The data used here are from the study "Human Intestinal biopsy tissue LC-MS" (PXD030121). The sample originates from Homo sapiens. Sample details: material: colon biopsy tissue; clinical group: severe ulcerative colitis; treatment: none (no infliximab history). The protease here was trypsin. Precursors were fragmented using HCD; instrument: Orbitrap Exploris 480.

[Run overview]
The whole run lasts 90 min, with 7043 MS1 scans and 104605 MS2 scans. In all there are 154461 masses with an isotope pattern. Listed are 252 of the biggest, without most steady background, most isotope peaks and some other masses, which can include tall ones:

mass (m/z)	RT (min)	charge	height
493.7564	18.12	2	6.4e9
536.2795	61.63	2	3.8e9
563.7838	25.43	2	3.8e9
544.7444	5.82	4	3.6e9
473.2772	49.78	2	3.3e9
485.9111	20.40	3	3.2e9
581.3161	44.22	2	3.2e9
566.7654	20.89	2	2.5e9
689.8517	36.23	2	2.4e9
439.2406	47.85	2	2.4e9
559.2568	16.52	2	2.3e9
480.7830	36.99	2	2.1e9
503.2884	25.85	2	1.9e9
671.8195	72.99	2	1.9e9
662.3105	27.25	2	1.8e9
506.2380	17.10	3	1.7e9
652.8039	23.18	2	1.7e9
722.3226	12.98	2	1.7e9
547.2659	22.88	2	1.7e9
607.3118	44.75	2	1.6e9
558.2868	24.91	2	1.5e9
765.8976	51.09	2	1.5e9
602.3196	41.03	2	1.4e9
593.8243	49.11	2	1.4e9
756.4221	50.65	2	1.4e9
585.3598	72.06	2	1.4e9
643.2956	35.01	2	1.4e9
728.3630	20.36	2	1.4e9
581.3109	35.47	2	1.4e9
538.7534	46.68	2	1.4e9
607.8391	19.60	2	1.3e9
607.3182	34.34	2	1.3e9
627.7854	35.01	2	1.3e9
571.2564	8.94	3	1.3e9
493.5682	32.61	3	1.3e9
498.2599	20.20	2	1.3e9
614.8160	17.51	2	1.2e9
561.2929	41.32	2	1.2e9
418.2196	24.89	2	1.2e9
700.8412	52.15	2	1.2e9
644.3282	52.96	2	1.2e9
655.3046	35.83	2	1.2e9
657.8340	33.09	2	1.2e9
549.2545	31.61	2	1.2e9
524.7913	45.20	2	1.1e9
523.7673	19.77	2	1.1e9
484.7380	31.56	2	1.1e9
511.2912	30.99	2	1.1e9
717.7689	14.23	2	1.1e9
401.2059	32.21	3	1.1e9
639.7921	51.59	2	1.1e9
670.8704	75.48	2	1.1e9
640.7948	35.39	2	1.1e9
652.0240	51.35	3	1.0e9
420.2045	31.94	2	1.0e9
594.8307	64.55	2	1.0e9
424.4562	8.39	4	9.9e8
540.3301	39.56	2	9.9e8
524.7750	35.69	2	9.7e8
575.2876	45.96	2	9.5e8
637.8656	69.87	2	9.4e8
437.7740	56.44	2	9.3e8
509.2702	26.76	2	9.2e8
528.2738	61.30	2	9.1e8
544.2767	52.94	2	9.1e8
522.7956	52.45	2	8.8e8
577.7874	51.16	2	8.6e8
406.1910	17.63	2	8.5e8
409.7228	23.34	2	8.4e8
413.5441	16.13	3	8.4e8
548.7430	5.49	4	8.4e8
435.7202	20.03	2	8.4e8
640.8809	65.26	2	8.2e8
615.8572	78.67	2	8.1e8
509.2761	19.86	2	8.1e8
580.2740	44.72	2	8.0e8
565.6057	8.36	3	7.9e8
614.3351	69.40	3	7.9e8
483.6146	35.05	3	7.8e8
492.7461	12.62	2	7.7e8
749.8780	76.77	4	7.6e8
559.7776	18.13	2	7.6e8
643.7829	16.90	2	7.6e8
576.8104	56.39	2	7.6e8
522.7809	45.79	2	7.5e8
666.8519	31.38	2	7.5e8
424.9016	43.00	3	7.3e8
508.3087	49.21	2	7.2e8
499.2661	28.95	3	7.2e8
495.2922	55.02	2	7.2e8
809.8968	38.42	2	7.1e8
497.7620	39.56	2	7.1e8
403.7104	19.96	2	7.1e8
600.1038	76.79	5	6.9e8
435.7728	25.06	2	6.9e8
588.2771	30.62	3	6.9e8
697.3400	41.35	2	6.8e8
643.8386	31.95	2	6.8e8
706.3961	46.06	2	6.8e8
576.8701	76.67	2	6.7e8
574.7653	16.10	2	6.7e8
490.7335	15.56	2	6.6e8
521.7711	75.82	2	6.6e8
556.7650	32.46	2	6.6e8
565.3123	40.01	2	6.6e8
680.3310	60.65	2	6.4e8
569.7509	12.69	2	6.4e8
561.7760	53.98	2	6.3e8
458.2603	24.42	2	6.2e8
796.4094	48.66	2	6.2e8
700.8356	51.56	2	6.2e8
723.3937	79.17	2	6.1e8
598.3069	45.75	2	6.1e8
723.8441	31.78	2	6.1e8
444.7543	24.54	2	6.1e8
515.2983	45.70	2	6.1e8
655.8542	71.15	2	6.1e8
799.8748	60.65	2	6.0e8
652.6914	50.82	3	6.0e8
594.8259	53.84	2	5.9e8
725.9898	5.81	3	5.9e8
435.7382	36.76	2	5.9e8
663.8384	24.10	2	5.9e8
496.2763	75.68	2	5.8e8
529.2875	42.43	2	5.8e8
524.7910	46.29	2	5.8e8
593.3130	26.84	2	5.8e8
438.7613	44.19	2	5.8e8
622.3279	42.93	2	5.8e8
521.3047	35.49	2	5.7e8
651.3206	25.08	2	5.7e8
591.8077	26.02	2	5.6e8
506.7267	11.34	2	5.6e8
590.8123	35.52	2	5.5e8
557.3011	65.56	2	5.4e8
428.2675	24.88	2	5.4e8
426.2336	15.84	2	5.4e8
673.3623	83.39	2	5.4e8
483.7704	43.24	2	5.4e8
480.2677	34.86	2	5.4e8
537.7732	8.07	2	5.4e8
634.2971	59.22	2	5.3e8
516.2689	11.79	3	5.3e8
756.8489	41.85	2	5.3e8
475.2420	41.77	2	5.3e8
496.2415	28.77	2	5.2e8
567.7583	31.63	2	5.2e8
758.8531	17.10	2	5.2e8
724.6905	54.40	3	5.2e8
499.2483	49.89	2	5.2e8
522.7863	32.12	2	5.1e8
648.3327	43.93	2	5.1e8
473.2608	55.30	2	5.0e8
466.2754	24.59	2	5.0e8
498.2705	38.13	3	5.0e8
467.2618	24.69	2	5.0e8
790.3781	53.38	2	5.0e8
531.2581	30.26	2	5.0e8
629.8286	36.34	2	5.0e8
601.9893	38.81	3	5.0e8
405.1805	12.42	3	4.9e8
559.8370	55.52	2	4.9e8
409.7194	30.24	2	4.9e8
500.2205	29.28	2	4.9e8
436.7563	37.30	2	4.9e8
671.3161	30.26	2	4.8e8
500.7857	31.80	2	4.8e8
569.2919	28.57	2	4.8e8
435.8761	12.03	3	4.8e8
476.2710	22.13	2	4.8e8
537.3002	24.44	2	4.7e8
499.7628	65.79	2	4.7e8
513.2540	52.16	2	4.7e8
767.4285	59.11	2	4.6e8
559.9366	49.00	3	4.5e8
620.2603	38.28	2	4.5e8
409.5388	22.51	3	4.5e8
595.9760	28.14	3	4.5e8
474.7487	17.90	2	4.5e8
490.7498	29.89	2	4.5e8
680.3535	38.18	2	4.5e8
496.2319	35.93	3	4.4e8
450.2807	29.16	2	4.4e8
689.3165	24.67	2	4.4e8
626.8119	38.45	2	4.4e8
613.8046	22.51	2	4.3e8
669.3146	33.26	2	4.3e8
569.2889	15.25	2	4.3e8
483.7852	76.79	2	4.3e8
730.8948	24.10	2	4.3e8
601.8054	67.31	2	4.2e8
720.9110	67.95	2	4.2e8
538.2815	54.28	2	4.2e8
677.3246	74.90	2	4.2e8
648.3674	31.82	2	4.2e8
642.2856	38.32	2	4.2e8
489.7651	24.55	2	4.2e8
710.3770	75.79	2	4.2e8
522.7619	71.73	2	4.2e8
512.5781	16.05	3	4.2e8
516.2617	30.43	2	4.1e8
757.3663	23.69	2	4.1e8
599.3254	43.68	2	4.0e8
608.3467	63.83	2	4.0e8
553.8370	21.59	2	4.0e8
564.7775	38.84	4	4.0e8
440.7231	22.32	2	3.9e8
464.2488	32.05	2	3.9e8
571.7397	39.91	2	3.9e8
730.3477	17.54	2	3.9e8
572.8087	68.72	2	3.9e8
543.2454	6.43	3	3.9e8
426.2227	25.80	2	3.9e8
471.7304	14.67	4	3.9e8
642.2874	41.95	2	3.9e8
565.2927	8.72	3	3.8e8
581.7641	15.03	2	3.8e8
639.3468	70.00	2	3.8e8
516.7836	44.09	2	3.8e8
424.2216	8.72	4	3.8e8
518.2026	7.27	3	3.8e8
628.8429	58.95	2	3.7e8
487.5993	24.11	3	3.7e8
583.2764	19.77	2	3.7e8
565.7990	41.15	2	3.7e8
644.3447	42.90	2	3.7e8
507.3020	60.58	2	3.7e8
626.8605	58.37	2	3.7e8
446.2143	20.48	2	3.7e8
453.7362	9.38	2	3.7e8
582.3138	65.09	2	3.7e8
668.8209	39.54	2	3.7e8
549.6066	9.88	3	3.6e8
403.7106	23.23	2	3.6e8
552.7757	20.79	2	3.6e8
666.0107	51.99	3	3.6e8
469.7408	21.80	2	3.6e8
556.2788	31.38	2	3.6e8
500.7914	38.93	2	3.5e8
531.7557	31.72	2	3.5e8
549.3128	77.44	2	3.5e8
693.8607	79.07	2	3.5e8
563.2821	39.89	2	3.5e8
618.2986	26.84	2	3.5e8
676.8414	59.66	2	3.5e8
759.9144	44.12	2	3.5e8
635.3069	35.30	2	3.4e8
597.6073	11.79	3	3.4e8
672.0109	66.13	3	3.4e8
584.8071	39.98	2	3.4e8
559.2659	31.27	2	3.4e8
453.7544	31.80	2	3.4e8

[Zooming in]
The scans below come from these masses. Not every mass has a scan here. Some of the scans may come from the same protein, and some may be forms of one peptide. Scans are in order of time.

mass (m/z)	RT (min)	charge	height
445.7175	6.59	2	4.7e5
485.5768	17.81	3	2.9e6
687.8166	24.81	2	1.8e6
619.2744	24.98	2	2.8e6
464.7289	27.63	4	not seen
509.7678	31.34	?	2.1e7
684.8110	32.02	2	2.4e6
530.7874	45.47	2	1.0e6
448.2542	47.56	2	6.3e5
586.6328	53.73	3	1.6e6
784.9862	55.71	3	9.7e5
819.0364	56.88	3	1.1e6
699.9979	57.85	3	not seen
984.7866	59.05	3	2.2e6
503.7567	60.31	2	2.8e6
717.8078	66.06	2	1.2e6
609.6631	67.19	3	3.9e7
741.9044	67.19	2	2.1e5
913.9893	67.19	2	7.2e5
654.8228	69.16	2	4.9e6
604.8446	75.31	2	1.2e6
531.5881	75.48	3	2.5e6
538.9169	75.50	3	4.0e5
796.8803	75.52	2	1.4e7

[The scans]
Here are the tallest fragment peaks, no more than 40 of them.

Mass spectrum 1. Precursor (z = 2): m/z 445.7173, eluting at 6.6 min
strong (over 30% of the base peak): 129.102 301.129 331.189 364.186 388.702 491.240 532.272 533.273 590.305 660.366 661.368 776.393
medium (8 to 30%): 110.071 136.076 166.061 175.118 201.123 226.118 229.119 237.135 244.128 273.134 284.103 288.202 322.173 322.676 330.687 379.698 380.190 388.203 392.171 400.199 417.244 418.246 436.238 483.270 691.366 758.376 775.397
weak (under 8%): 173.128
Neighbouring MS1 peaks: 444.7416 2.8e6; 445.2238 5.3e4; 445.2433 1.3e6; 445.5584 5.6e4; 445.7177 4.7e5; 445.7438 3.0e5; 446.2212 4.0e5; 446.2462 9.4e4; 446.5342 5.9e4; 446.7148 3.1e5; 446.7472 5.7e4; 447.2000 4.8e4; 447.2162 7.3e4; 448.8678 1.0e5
Fragment ions:
175.12	y1
392.17	y3
491.24	y4
590.31	y5
364.19	y6++
301.13	b2
400.20	b3
273.13	a2
110.07	immonium H
136.08	immonium Y
First choice: YHVVGC(cam)R
Probability correct: 98%
Not ruled out: none found
Source protein: Stabilin-1 (STAB1, Q9NY15)

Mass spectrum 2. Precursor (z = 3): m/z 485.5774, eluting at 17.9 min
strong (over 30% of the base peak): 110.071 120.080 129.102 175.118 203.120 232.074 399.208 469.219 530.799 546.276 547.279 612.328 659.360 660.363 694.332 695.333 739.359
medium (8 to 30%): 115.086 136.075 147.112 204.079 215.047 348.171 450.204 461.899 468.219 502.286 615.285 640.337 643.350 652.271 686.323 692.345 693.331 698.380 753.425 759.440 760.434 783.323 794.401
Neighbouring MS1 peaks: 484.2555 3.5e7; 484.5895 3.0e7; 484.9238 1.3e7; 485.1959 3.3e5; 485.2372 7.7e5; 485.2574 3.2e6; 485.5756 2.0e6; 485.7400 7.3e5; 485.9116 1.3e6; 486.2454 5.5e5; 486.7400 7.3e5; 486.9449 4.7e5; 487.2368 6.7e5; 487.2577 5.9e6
Fragment ions:
147.11	y1
640.34	y5
753.43	y6
502.29	y8++
530.80	y9++
612.33	y10++
692.35	y11++
461.90	y11+++
232.07	b2
129.10	y1-H2O
204.08	a2
110.07	immonium H
136.08	immonium Y
First choice: AC(cam)YGHLLHEVQK
Probability correct: 99%
Not ruled out: none found
Source protein: Stabilin-1 (STAB1, Q9NY15)
Likely also present: ASHTAPQVLFSHR, 3+, precursor 484.26. Ions: y1 175.12, y3 399.21, b5 468.22, y4 546.28, y5 659.36, b7 693.33

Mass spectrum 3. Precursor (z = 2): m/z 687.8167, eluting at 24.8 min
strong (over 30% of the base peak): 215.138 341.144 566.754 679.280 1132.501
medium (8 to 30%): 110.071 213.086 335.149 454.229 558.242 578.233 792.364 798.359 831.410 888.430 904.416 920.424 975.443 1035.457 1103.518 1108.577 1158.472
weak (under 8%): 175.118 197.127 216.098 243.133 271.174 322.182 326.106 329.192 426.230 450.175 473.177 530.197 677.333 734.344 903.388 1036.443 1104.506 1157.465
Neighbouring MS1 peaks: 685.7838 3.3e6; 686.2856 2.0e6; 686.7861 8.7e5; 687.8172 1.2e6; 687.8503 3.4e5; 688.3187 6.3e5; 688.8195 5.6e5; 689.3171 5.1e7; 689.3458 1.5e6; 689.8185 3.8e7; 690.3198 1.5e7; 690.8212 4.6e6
Fragment ions:
175.12	y1
335.15	y2
450.18	y3
578.23	y4
679.28	y5
792.36	y6
920.42	y7
1035.46	y8
1132.50	y9
566.75	y9++
243.13	b2
903.39	y7-NH3
558.24	y9-NH3++
215.14	a2
213.09	int. PD
341.14	int. PDQ
454.23	int. LPDQ
First choice: ELPDQITQDC(cam)R
Probability correct: 99%
Not ruled out: none found
Source protein: Stabilin-1 (STAB1, Q9NY15)

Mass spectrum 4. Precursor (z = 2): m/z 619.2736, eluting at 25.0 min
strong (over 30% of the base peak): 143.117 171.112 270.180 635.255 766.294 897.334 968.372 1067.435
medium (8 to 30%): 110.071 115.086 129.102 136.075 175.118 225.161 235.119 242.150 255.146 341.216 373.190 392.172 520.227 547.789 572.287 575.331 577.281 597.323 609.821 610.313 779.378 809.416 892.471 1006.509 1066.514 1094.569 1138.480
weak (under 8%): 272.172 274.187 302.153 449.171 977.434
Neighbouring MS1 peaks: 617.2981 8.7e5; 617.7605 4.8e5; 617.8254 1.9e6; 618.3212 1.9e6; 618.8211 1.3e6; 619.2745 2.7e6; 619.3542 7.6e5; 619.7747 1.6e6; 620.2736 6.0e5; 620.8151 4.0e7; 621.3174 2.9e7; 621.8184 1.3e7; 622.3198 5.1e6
Fragment ions:
175.12	y1
392.17	y3
520.23	y4
635.26	y5
766.29	y6
897.33	y7
449.17	y7++
968.37	y8
1067.44	y9
1138.48	y10
171.11	b2
270.18	b3
341.22	b4
143.12	a2
242.15	int. AVA
302.15	int. VAM
373.19	int. AVAM
First choice: VAVAMMDQGC(cam)R
Probability correct: 99%
Not ruled out: none found
Source protein: Stabilin-1 (STAB1, Q9NY15)

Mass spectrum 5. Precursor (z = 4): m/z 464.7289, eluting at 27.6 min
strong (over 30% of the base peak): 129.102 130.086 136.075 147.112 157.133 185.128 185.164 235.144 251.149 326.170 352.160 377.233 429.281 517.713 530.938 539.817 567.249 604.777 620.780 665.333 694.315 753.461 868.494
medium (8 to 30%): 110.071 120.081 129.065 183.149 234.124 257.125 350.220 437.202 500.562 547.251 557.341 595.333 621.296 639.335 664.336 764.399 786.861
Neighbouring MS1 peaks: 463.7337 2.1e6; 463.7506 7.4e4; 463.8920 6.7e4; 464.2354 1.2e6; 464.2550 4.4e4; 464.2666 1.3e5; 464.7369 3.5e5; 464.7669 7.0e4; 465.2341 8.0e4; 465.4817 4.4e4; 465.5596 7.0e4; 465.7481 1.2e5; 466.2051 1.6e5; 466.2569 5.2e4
Fragment ions:
547.25	y9++
620.78	y10++
694.32	y11++
786.86	y13++
185.16	a2
110.07	immonium H
120.08	immonium F
First choice: VIAGQFFGHHHTDSFR
Probability correct: 90%
Not ruled out: none found
Source protein: Acid sphingomyelinase-like phosphodiesterase 3b (SMPDL3B, Q92485)

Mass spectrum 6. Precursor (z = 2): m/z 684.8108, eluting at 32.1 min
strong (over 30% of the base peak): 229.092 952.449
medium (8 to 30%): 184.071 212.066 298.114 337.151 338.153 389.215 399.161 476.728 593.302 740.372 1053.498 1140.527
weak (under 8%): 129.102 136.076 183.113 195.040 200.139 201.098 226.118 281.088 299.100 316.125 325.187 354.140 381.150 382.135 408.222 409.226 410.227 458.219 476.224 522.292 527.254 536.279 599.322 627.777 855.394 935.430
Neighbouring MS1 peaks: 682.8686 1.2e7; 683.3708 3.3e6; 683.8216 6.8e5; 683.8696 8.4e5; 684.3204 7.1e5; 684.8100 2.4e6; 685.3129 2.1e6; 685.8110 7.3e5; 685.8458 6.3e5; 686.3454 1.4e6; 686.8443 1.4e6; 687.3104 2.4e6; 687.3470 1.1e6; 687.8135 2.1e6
Fragment ions:
389.22	y4
536.28	y5
593.30	y6
740.37	y7
855.39	y8
952.45	y9
476.73	y9++
1053.50	y10
527.25	y10++
1140.53	y11
229.09	b2
316.13	b3
129.10	y1-H2O
935.43	y9-NH3
212.07	b2-NH3
298.11	b3-H2O
299.10	b3-NH3
399.16	b4-H2O
201.10	a2
First choice: NNSTPDFGFGGQK
Probability correct: 99%
Not ruled out: none found
Source protein: Far upstream element-binding protein 2 (KHSRP, Q92945)

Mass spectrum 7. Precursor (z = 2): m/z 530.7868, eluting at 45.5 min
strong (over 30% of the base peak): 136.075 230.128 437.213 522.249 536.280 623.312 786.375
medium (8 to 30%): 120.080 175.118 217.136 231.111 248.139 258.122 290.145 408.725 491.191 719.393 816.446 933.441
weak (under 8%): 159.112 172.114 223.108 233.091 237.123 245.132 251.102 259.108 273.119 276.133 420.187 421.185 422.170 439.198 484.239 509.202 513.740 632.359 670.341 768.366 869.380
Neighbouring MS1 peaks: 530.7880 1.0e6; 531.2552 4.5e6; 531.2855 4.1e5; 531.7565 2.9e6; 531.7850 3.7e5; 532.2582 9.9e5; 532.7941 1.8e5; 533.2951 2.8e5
Fragment ions:
632.36	y6
719.39	y7
816.45	y8
408.73	y8++
245.13	b2
217.14	a2
First choice: MLPSLADVSK
Probability correct: 60%
Not ruled out: none found
Source protein: Glutamyl-tRNA(Gln) amidotransferase subunit A, mitochondrial (QRSL1, Q9H0R6), if the peptide is right

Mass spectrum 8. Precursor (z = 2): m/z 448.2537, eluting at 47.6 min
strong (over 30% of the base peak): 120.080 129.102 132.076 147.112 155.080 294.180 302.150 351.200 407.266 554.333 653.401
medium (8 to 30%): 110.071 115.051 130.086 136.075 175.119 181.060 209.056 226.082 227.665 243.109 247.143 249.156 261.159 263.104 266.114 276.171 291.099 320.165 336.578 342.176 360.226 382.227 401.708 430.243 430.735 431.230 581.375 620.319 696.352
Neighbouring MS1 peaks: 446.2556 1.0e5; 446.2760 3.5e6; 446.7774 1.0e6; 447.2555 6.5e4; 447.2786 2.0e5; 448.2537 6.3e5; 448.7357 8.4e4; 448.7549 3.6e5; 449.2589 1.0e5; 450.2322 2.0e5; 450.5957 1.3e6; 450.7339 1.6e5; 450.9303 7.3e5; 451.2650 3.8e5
Fragment ions:
147.11	y1
294.18	y2
407.27	y3
554.33	y4
653.40	y5
243.11	b2
342.18	b3
129.10	y1-H2O
130.09	y1-NH3
276.17	y2-H2O
226.08	b2-NH3
247.14	int. VF
261.16	int. FL
360.23	int. VFL
120.08	immonium F
First choice: NQVFLFK
Probability correct: 99%
Not ruled out: none found
Source protein: Macrophage metalloelastase (MMP12, P39900)

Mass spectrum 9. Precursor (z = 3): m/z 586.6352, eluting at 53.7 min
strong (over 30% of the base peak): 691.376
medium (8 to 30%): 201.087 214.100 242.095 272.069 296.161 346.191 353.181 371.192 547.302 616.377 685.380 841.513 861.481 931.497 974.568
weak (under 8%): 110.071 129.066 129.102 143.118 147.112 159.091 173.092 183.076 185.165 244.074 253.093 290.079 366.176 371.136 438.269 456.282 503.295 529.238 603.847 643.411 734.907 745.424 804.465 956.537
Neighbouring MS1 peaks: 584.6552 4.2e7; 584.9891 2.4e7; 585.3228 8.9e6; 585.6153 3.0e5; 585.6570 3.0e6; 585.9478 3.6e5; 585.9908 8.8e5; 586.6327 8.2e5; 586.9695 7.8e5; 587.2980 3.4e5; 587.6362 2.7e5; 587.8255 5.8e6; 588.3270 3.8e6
Fragment ions:
147.11	y1
643.41	y6
841.51	y8
956.54	y9
547.30	y10++
603.85	y11++
685.38	y12++
734.91	y13++
290.08	b2
129.10	y1-H2O
456.28	y4-NH3
272.07	b2-H2O
371.14	b3-H2O
366.18	int. IHD
529.24	int. YIHD
110.07	immonium H
First choice: EC(cam)VYIHDPTGLNVLK
Probability correct: 99%
Not ruled out: none found
Source protein: Stabilin-1 (STAB1, Q9NY15)

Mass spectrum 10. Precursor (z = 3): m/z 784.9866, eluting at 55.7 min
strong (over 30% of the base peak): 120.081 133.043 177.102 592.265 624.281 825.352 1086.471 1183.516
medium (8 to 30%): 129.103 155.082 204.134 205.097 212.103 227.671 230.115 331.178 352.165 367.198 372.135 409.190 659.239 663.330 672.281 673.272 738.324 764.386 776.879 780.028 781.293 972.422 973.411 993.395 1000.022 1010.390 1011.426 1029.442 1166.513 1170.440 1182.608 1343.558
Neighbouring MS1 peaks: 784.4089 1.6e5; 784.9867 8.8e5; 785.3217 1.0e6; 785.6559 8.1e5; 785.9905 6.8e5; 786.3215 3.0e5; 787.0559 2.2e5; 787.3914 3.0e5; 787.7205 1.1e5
Fragment ions:
204.13	y2
367.20	y3
624.28	y5
738.32	y6
825.35	y7
972.42	y8
1029.44	y9
1086.47	y10
1183.52	y11
592.27	y11++
1343.56	y12
672.28	y12++
205.10	b2
352.17	b3
409.19	b4
781.29	b7
1010.39	b9
1170.44	b10
129.10	y1-H2O
1011.43	y9-H2O
1166.51	y11-NH3
993.40	b9-NH3
177.10	a2
155.08	int. GP
212.10	int. NP
230.12	int. TQ
372.14	int. NPC(cam)
120.08	immonium F
133.04	immonium C(cam)
First choice: GFFGPDC(cam)TQC(cam)PGGFSNPC(cam)YGK
Probability correct: 99%
Not ruled out: none found
Source protein: Stabilin-1 (STAB1, Q9NY15)

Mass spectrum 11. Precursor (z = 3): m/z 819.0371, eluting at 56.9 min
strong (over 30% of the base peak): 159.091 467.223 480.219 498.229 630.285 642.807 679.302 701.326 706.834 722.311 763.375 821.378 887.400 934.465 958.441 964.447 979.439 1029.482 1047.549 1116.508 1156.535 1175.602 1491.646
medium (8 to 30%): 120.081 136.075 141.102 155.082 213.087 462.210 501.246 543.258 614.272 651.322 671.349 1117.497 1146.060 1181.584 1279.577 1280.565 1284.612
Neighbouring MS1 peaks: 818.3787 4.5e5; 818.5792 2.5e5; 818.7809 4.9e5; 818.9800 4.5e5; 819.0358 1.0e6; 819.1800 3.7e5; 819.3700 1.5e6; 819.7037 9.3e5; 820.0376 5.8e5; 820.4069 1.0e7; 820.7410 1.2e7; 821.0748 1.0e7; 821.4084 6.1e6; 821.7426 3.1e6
Fragment ions:
501.25	y3
630.29	y4
701.33	y5
887.40	y6
958.44	y7
1029.48	y8
1116.51	y9
1279.58	y10
1491.65	y12
979.44	y17++
498.23	b7
964.45	b12
480.22	b7-H2O
155.08	int. GP
213.09	int. PD
467.22	int. PPGSQ
136.08	immonium Y
159.09	immonium W
First choice: TGGGPGAPPGSQPDYSAAWAEYYR
Probability correct: 90%
Not ruled out: none found
Source protein: Far upstream element-binding protein 2 (KHSRP, Q92945)

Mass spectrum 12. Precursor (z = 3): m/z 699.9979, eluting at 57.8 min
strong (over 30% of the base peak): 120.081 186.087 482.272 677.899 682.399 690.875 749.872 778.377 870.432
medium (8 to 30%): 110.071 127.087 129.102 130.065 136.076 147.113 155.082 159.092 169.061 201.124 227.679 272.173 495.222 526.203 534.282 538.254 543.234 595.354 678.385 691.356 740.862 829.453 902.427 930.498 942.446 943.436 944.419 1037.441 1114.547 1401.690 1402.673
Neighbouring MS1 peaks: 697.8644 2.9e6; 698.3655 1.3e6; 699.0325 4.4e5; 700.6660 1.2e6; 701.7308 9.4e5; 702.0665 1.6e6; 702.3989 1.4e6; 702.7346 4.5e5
Fragment ions:
147.11	y1
482.27	y4
595.35	y5
682.40	y6
829.45	y7
930.50	y8
1401.69	y13
749.87	y14++
778.38	y15++
186.09	b2
543.23	b5
1037.44	b11
129.10	y1-H2O
740.86	y14-H2O++
169.06	b2-NH3
526.20	b5-NH3
127.09	int. GP-CO
155.08	int. GP
201.12	int. SI
110.07	immonium H
120.08	immonium F
159.09	immonium W
First choice: GQGNWGPPGGEMTFSIPTHK
Probability correct: 99%
Not ruled out: none found
Source protein: Far upstream element-binding protein 2 (KHSRP, Q92945)

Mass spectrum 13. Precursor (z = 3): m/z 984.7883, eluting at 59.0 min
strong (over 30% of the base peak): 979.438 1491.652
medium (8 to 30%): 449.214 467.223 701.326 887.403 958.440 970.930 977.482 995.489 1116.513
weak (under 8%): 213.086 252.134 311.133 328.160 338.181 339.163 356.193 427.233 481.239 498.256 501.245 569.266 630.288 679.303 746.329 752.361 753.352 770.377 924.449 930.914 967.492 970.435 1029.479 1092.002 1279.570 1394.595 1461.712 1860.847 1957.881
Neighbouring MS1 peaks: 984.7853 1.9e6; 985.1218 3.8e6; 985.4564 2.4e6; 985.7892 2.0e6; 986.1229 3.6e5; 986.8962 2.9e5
Against scan 11, this peptide measures about 497.25 Da heavier. Shared peaks include scan 11's y5, y6, y7, y8, y9, y10, y12 and y17++. Moved by the same mass: scan 11's b7 to 995.49 (b12 here), b12 to 1461.71 (b17 here).
Fragment ions:
338.18	y2
501.25	y3
630.29	y4
701.33	y5
887.40	y6
958.44	y7
1029.48	y8
1116.51	y9
1279.57	y10
1394.60	y11
1491.65	y12
746.33	y12++
930.91	y16++
1957.88	y17
979.44	y17++
1092.00	y20++
328.16	b3
427.23	b4
770.38	b9
924.45	b11
995.49	b12
1461.71	b17
970.44	y17-H2O++
970.93	y17-NH3++
311.13	b3-NH3
481.24	b5-NH3
752.36	b9-H2O
753.35	b9-NH3
977.48	b12-H2O
967.49	a12
213.09	int. PD
252.13	int. PPG
339.16	int. PPGS
467.22	int. PPGSQ
First choice: QAQVATGGGPGAPPGSQPDYSAAWAEYYR
Probability correct: 99%
Not ruled out: none found
Source protein: Far upstream element-binding protein 2 (KHSRP, Q92945)

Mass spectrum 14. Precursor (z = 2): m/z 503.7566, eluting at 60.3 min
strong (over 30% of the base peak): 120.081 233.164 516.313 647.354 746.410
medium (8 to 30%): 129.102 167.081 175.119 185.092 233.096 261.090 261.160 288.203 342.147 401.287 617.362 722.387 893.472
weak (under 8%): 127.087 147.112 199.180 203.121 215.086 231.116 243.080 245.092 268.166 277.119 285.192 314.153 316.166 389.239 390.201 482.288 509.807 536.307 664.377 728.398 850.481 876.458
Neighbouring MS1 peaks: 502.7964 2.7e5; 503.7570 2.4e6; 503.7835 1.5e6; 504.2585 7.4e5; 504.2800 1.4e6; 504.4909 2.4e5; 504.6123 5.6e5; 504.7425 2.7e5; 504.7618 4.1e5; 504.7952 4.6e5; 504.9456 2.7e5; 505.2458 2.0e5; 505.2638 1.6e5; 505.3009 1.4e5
Fragment ions:
175.12	y1
288.20	y2
401.29	y3
516.31	y4
647.35	y5
261.09	b2
243.08	b2-H2O
342.15	b3-H2O
233.10	a2
203.12	int. MV-CO
231.12	int. MV
First choice: EMVMDILR
Probability correct: 99%
Not ruled out: none found
Source protein: Far upstream element-binding protein 2 (KHSRP, Q92945)

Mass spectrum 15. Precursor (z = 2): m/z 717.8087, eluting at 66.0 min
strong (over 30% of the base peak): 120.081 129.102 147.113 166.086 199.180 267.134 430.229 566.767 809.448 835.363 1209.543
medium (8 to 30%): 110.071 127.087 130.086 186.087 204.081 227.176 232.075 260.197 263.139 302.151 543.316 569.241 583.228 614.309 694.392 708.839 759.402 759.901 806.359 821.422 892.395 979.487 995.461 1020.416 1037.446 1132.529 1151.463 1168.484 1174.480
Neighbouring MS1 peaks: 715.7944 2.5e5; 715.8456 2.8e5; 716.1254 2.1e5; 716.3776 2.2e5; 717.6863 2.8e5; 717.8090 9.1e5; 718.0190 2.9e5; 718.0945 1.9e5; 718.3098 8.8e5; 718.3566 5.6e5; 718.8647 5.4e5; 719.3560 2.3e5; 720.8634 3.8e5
Relative to scan 12, the neutral mass is about 663.37 Da lighter. The peaks in common include that scan's b2 and b11. Shifted by that mass: scan 12's y7 to 166.09 (y1 here), y8 to 267.13 (y2 here).
Fragment ions:
166.09	y1
267.13	y2
835.36	y8
892.40	y9
186.09	b2
1037.45	b11
1168.48	b12
583.23	b6-NH3
1020.42	b11-NH3
1151.46	b12-NH3
569.24	int. PPGGEM
120.08	immonium F
First choice: GQGNWGPPGGEMTF
Probability correct: 90%
Not ruled out: none found
Source protein: Far upstream element-binding protein 2 (KHSRP, Q92945)

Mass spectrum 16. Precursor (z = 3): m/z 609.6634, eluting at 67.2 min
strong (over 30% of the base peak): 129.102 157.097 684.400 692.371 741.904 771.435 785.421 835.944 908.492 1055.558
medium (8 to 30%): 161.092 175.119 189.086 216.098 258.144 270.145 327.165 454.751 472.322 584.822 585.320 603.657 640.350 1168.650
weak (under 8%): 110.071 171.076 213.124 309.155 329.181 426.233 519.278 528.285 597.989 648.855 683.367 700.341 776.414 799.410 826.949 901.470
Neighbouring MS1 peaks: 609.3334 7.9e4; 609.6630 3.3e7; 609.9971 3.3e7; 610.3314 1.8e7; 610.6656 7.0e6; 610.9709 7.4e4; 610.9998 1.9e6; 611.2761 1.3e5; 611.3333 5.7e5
Fragment ions:
175.12	y1
472.32	y4
684.40	y6
771.44	y7
908.49	y8
454.75	y8++
1055.56	y9
528.29	y9++
1168.65	y10
584.82	y10++
648.86	y11++
692.37	y12++
741.90	y13++
785.42	y14++
835.94	y15++
157.10	b2
258.14	b3
519.28	y9-H2O++
683.37	y12-H2O++
776.41	y14-H2O++
327.17	b4-H2O
426.23	b5-H2O
901.47	b9-H2O
129.10	a2
603.66	precursor-H2O+++
161.09	int. TS-CO
171.08	int. TS-H2O
189.09	int. TS
216.10	int. SQ
329.18	int. SQI
110.07	immonium H
585.32	y10++ isotope
First choice: GVTSVSQIFHSPDLAIR
Probability correct: 99%
Not ruled out: none found
Source protein: Plasma protease C1 inhibitor (SERPING1, P05155)

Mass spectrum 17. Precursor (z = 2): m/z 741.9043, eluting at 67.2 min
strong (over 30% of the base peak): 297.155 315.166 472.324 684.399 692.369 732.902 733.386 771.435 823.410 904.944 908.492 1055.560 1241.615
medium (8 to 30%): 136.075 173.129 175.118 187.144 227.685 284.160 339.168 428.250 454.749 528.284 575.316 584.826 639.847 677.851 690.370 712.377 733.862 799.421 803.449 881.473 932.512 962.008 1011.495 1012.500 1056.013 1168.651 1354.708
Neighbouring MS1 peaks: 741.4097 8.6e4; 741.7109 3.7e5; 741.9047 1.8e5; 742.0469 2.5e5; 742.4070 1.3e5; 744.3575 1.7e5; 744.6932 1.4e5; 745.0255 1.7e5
Against scan 16, the neutral mass is about 344.17 Da lighter. The two peak together, so the shorter may have broken off the longer in the ion source. The peaks in common include scan 16's y7, y8, y8++, y9, y9++, y10, y10++ and y12++.
Fragment ions:
175.12	y1
472.32	y4
684.40	y6
771.44	y7
908.49	y8
454.75	y8++
1055.56	y9
528.28	y9++
1168.65	y10
584.83	y10++
692.37	y12++
315.17	b3
428.25	b4
575.32	b5
712.38	b6
1011.50	b9
639.85	y11-H2O++
297.16	b3-H2O
732.90	precursor-H2O++
733.39	precursor-NH3++
1012.50	b9 isotope
First choice: VSQIFHSPDLAIR
Probability correct: 99%
Not ruled out: none found
Source protein: Plasma protease C1 inhibitor (SERPING1, P05155)

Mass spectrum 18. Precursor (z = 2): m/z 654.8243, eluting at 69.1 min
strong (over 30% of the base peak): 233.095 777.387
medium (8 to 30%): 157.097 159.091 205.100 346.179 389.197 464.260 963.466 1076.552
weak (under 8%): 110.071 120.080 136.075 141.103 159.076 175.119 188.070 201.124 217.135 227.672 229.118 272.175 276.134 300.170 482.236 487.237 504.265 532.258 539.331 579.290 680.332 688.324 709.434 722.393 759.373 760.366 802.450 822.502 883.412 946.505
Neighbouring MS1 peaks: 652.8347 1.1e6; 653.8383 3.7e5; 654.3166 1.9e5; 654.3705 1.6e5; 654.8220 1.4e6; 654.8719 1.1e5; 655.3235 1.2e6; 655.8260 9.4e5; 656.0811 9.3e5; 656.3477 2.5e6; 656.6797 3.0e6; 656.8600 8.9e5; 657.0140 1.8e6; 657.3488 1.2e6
Fragment ions:
175.12	y1
464.26	y4
579.29	y5
680.33	y6
777.39	y7
389.20	y7++
963.47	y8
482.24	y8++
1076.55	y9
233.10	b2
346.18	b3
532.26	b4
759.37	y7-H2O
760.37	y7-NH3
205.10	a2
504.27	a4
272.18	int. LW-CO
300.17	int. LW
120.08	immonium F
159.09	immonium W
First choice: TMLWPTDAAFR
Probability correct: 99%
Not ruled out: none found
Source protein: Stabilin-1 (STAB1, Q9NY15)

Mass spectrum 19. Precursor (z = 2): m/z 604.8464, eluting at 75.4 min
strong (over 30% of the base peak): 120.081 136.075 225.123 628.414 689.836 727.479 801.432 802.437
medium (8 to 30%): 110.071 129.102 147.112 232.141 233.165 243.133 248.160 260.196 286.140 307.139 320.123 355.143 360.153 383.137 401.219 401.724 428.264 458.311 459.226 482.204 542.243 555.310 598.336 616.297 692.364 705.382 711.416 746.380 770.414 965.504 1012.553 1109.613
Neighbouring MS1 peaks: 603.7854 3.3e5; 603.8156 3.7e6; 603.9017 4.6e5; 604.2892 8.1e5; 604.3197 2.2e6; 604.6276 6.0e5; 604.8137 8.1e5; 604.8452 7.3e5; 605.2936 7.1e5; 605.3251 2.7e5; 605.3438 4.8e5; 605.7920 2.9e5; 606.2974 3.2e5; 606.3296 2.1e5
Fragment ions:
232.14	y2
458.31	y4
628.41	y6
727.48	y7
1012.55	y10
1109.61	y11
555.31	y11++
482.20	b5
First choice: VPD(-h2o)GMVGLIIGR
Probability correct: 85%
Not ruled out: none found
Source protein: Far upstream element-binding protein 2 (KHSRP, Q92945)

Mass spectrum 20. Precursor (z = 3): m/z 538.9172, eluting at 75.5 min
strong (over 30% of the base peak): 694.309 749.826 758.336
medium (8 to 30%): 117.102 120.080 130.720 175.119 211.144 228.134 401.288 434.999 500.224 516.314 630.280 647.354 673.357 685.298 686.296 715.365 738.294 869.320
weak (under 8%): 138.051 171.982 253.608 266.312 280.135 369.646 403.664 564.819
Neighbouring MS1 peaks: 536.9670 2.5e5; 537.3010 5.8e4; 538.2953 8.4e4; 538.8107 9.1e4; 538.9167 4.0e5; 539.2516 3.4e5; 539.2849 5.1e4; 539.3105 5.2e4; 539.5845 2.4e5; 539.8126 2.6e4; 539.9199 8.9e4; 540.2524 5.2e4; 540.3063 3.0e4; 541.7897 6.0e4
Relative to scan 14, this peptide measures about 608.23 Da heavier. Recurring here: scan 14's y1, y3, y4 and y5. Moved by the same mass: that scan's b2 to 869.32 (b7 here).
Fragment ions:
175.12	y1
401.29	y3
516.31	y4
647.35	y5
630.28	y10++
694.31	y11++
758.34	y12++
228.13	b2
738.29	b6
869.32	b7
685.30	y11-H2O++
749.83	y12-NH3++
First choice: VQQAC(cam)EMVMDILR plus a sodium ion in place of a proton (+21.982 Da), site not determined
Probability correct: 90%
Not ruled out: none found
Source protein: Far upstream element-binding protein 2 (KHSRP, Q92945)

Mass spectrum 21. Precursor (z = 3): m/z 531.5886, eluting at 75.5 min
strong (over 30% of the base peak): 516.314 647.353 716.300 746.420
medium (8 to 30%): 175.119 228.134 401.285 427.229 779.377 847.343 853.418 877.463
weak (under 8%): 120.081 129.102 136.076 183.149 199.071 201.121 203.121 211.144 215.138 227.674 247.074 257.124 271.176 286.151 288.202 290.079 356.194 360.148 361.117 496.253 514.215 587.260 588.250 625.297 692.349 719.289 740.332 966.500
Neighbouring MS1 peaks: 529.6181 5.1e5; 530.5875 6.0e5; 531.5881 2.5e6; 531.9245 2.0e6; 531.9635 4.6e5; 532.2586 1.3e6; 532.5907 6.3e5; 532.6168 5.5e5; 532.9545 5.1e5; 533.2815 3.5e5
Compared with scan 20, the neutral mass is about 21.99 Da lighter. The peaks in common include scan 20's b2, y1, y3, y4 and y5. Shifted by that mass: that scan's b6 to 716.30, b7 to 847.34.
Fragment ions:
175.12	y1
288.20	y2
401.29	y3
516.31	y4
647.35	y5
746.42	y6
877.46	y7
228.13	b2
356.19	b3
427.23	b4
587.26	b5
716.30	b6
847.34	b7
271.18	y2-NH3
247.07	int. MD
257.12	int. QQ
290.08	int. C(cam)E
361.12	int. AC(cam)E
First choice: VQQAC(cam)EMVMDILR
Probability correct: 99%
Not ruled out: none found
Source protein: Far upstream element-binding protein 2 (KHSRP, Q92945)

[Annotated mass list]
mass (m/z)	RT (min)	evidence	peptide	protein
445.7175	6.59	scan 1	YHVVGC(cam)R	STAB1
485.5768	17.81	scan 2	AC(cam)YGHLLHEVQK	STAB1
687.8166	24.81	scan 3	ELPDQITQDC(cam)R	STAB1
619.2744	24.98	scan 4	VAVAMMDQGC(cam)R	STAB1
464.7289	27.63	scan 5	VIAGQFFGHHHTDSFR	SMPDL3B
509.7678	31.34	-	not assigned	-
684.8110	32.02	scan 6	NNSTPDFGFGGQK	KHSRP
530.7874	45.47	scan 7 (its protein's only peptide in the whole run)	MLPSLADVSK (uncertain)	QRSL1, if the peptide is right (rests on one peptide)
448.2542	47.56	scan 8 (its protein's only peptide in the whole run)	NQVFLFK	MMP12 (rests on one peptide)
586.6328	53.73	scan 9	EC(cam)VYIHDPTGLNVLK	STAB1
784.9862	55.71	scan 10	GFFGPDC(cam)TQC(cam)PGGFSNPC(cam)YGK	STAB1
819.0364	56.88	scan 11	TGGGPGAPPGSQPDYSAAWAEYYR	KHSRP
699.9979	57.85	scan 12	GQGNWGPPGGEMTFSIPTHK	KHSRP
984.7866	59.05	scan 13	QAQVATGGGPGAPPGSQPDYSAAWAEYYR	KHSRP
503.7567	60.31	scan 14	EMVMDILR	KHSRP
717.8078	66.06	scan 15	GQGNWGPPGGEMTF	KHSRP
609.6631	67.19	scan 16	GVTSVSQIFHSPDLAIR	SERPING1
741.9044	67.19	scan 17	VSQIFHSPDLAIR	SERPING1
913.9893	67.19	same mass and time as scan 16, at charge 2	GVTSVSQIFHSPDLAIR	SERPING1
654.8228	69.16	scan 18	TMLWPTDAAFR	STAB1
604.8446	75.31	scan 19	VPD(-h2o)GMVGLIIGR	KHSRP
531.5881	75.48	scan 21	VQQAC(cam)EMVMDILR	KHSRP
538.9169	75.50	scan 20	VQQAC(cam)EMVMDILR with a sodium ion in place of a proton (+21.982 Da); the site is not settled	KHSRP
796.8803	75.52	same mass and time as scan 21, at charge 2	VQQAC(cam)EMVMDILR	KHSRP

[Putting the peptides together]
- Scans 1, 2, 3, 4, 9, 10 and 18: 7 peptides of Stabilin-1 (STAB1, Q9NY15). These scans cover residues 62-72, 354-365, 378-388, 690-704, 723-743, 1645-1651 and 1762-1772 of its 2570 residues.
- Scans 6, 11, 12, 13, 14, 15, 19, 20 and 21: 8 peptides of Far upstream element-binding protein 2 (KHSRP, Q92945). These scans cover residues 97-109, 151-162, 292-304, 416-435 and 655-683 of its 711 residues.
- Scans 16 and 17: 2 peptides of Plasma protease C1 inhibitor (SERPING1, P05155). These scans cover residues 217-233 of its 500 residues.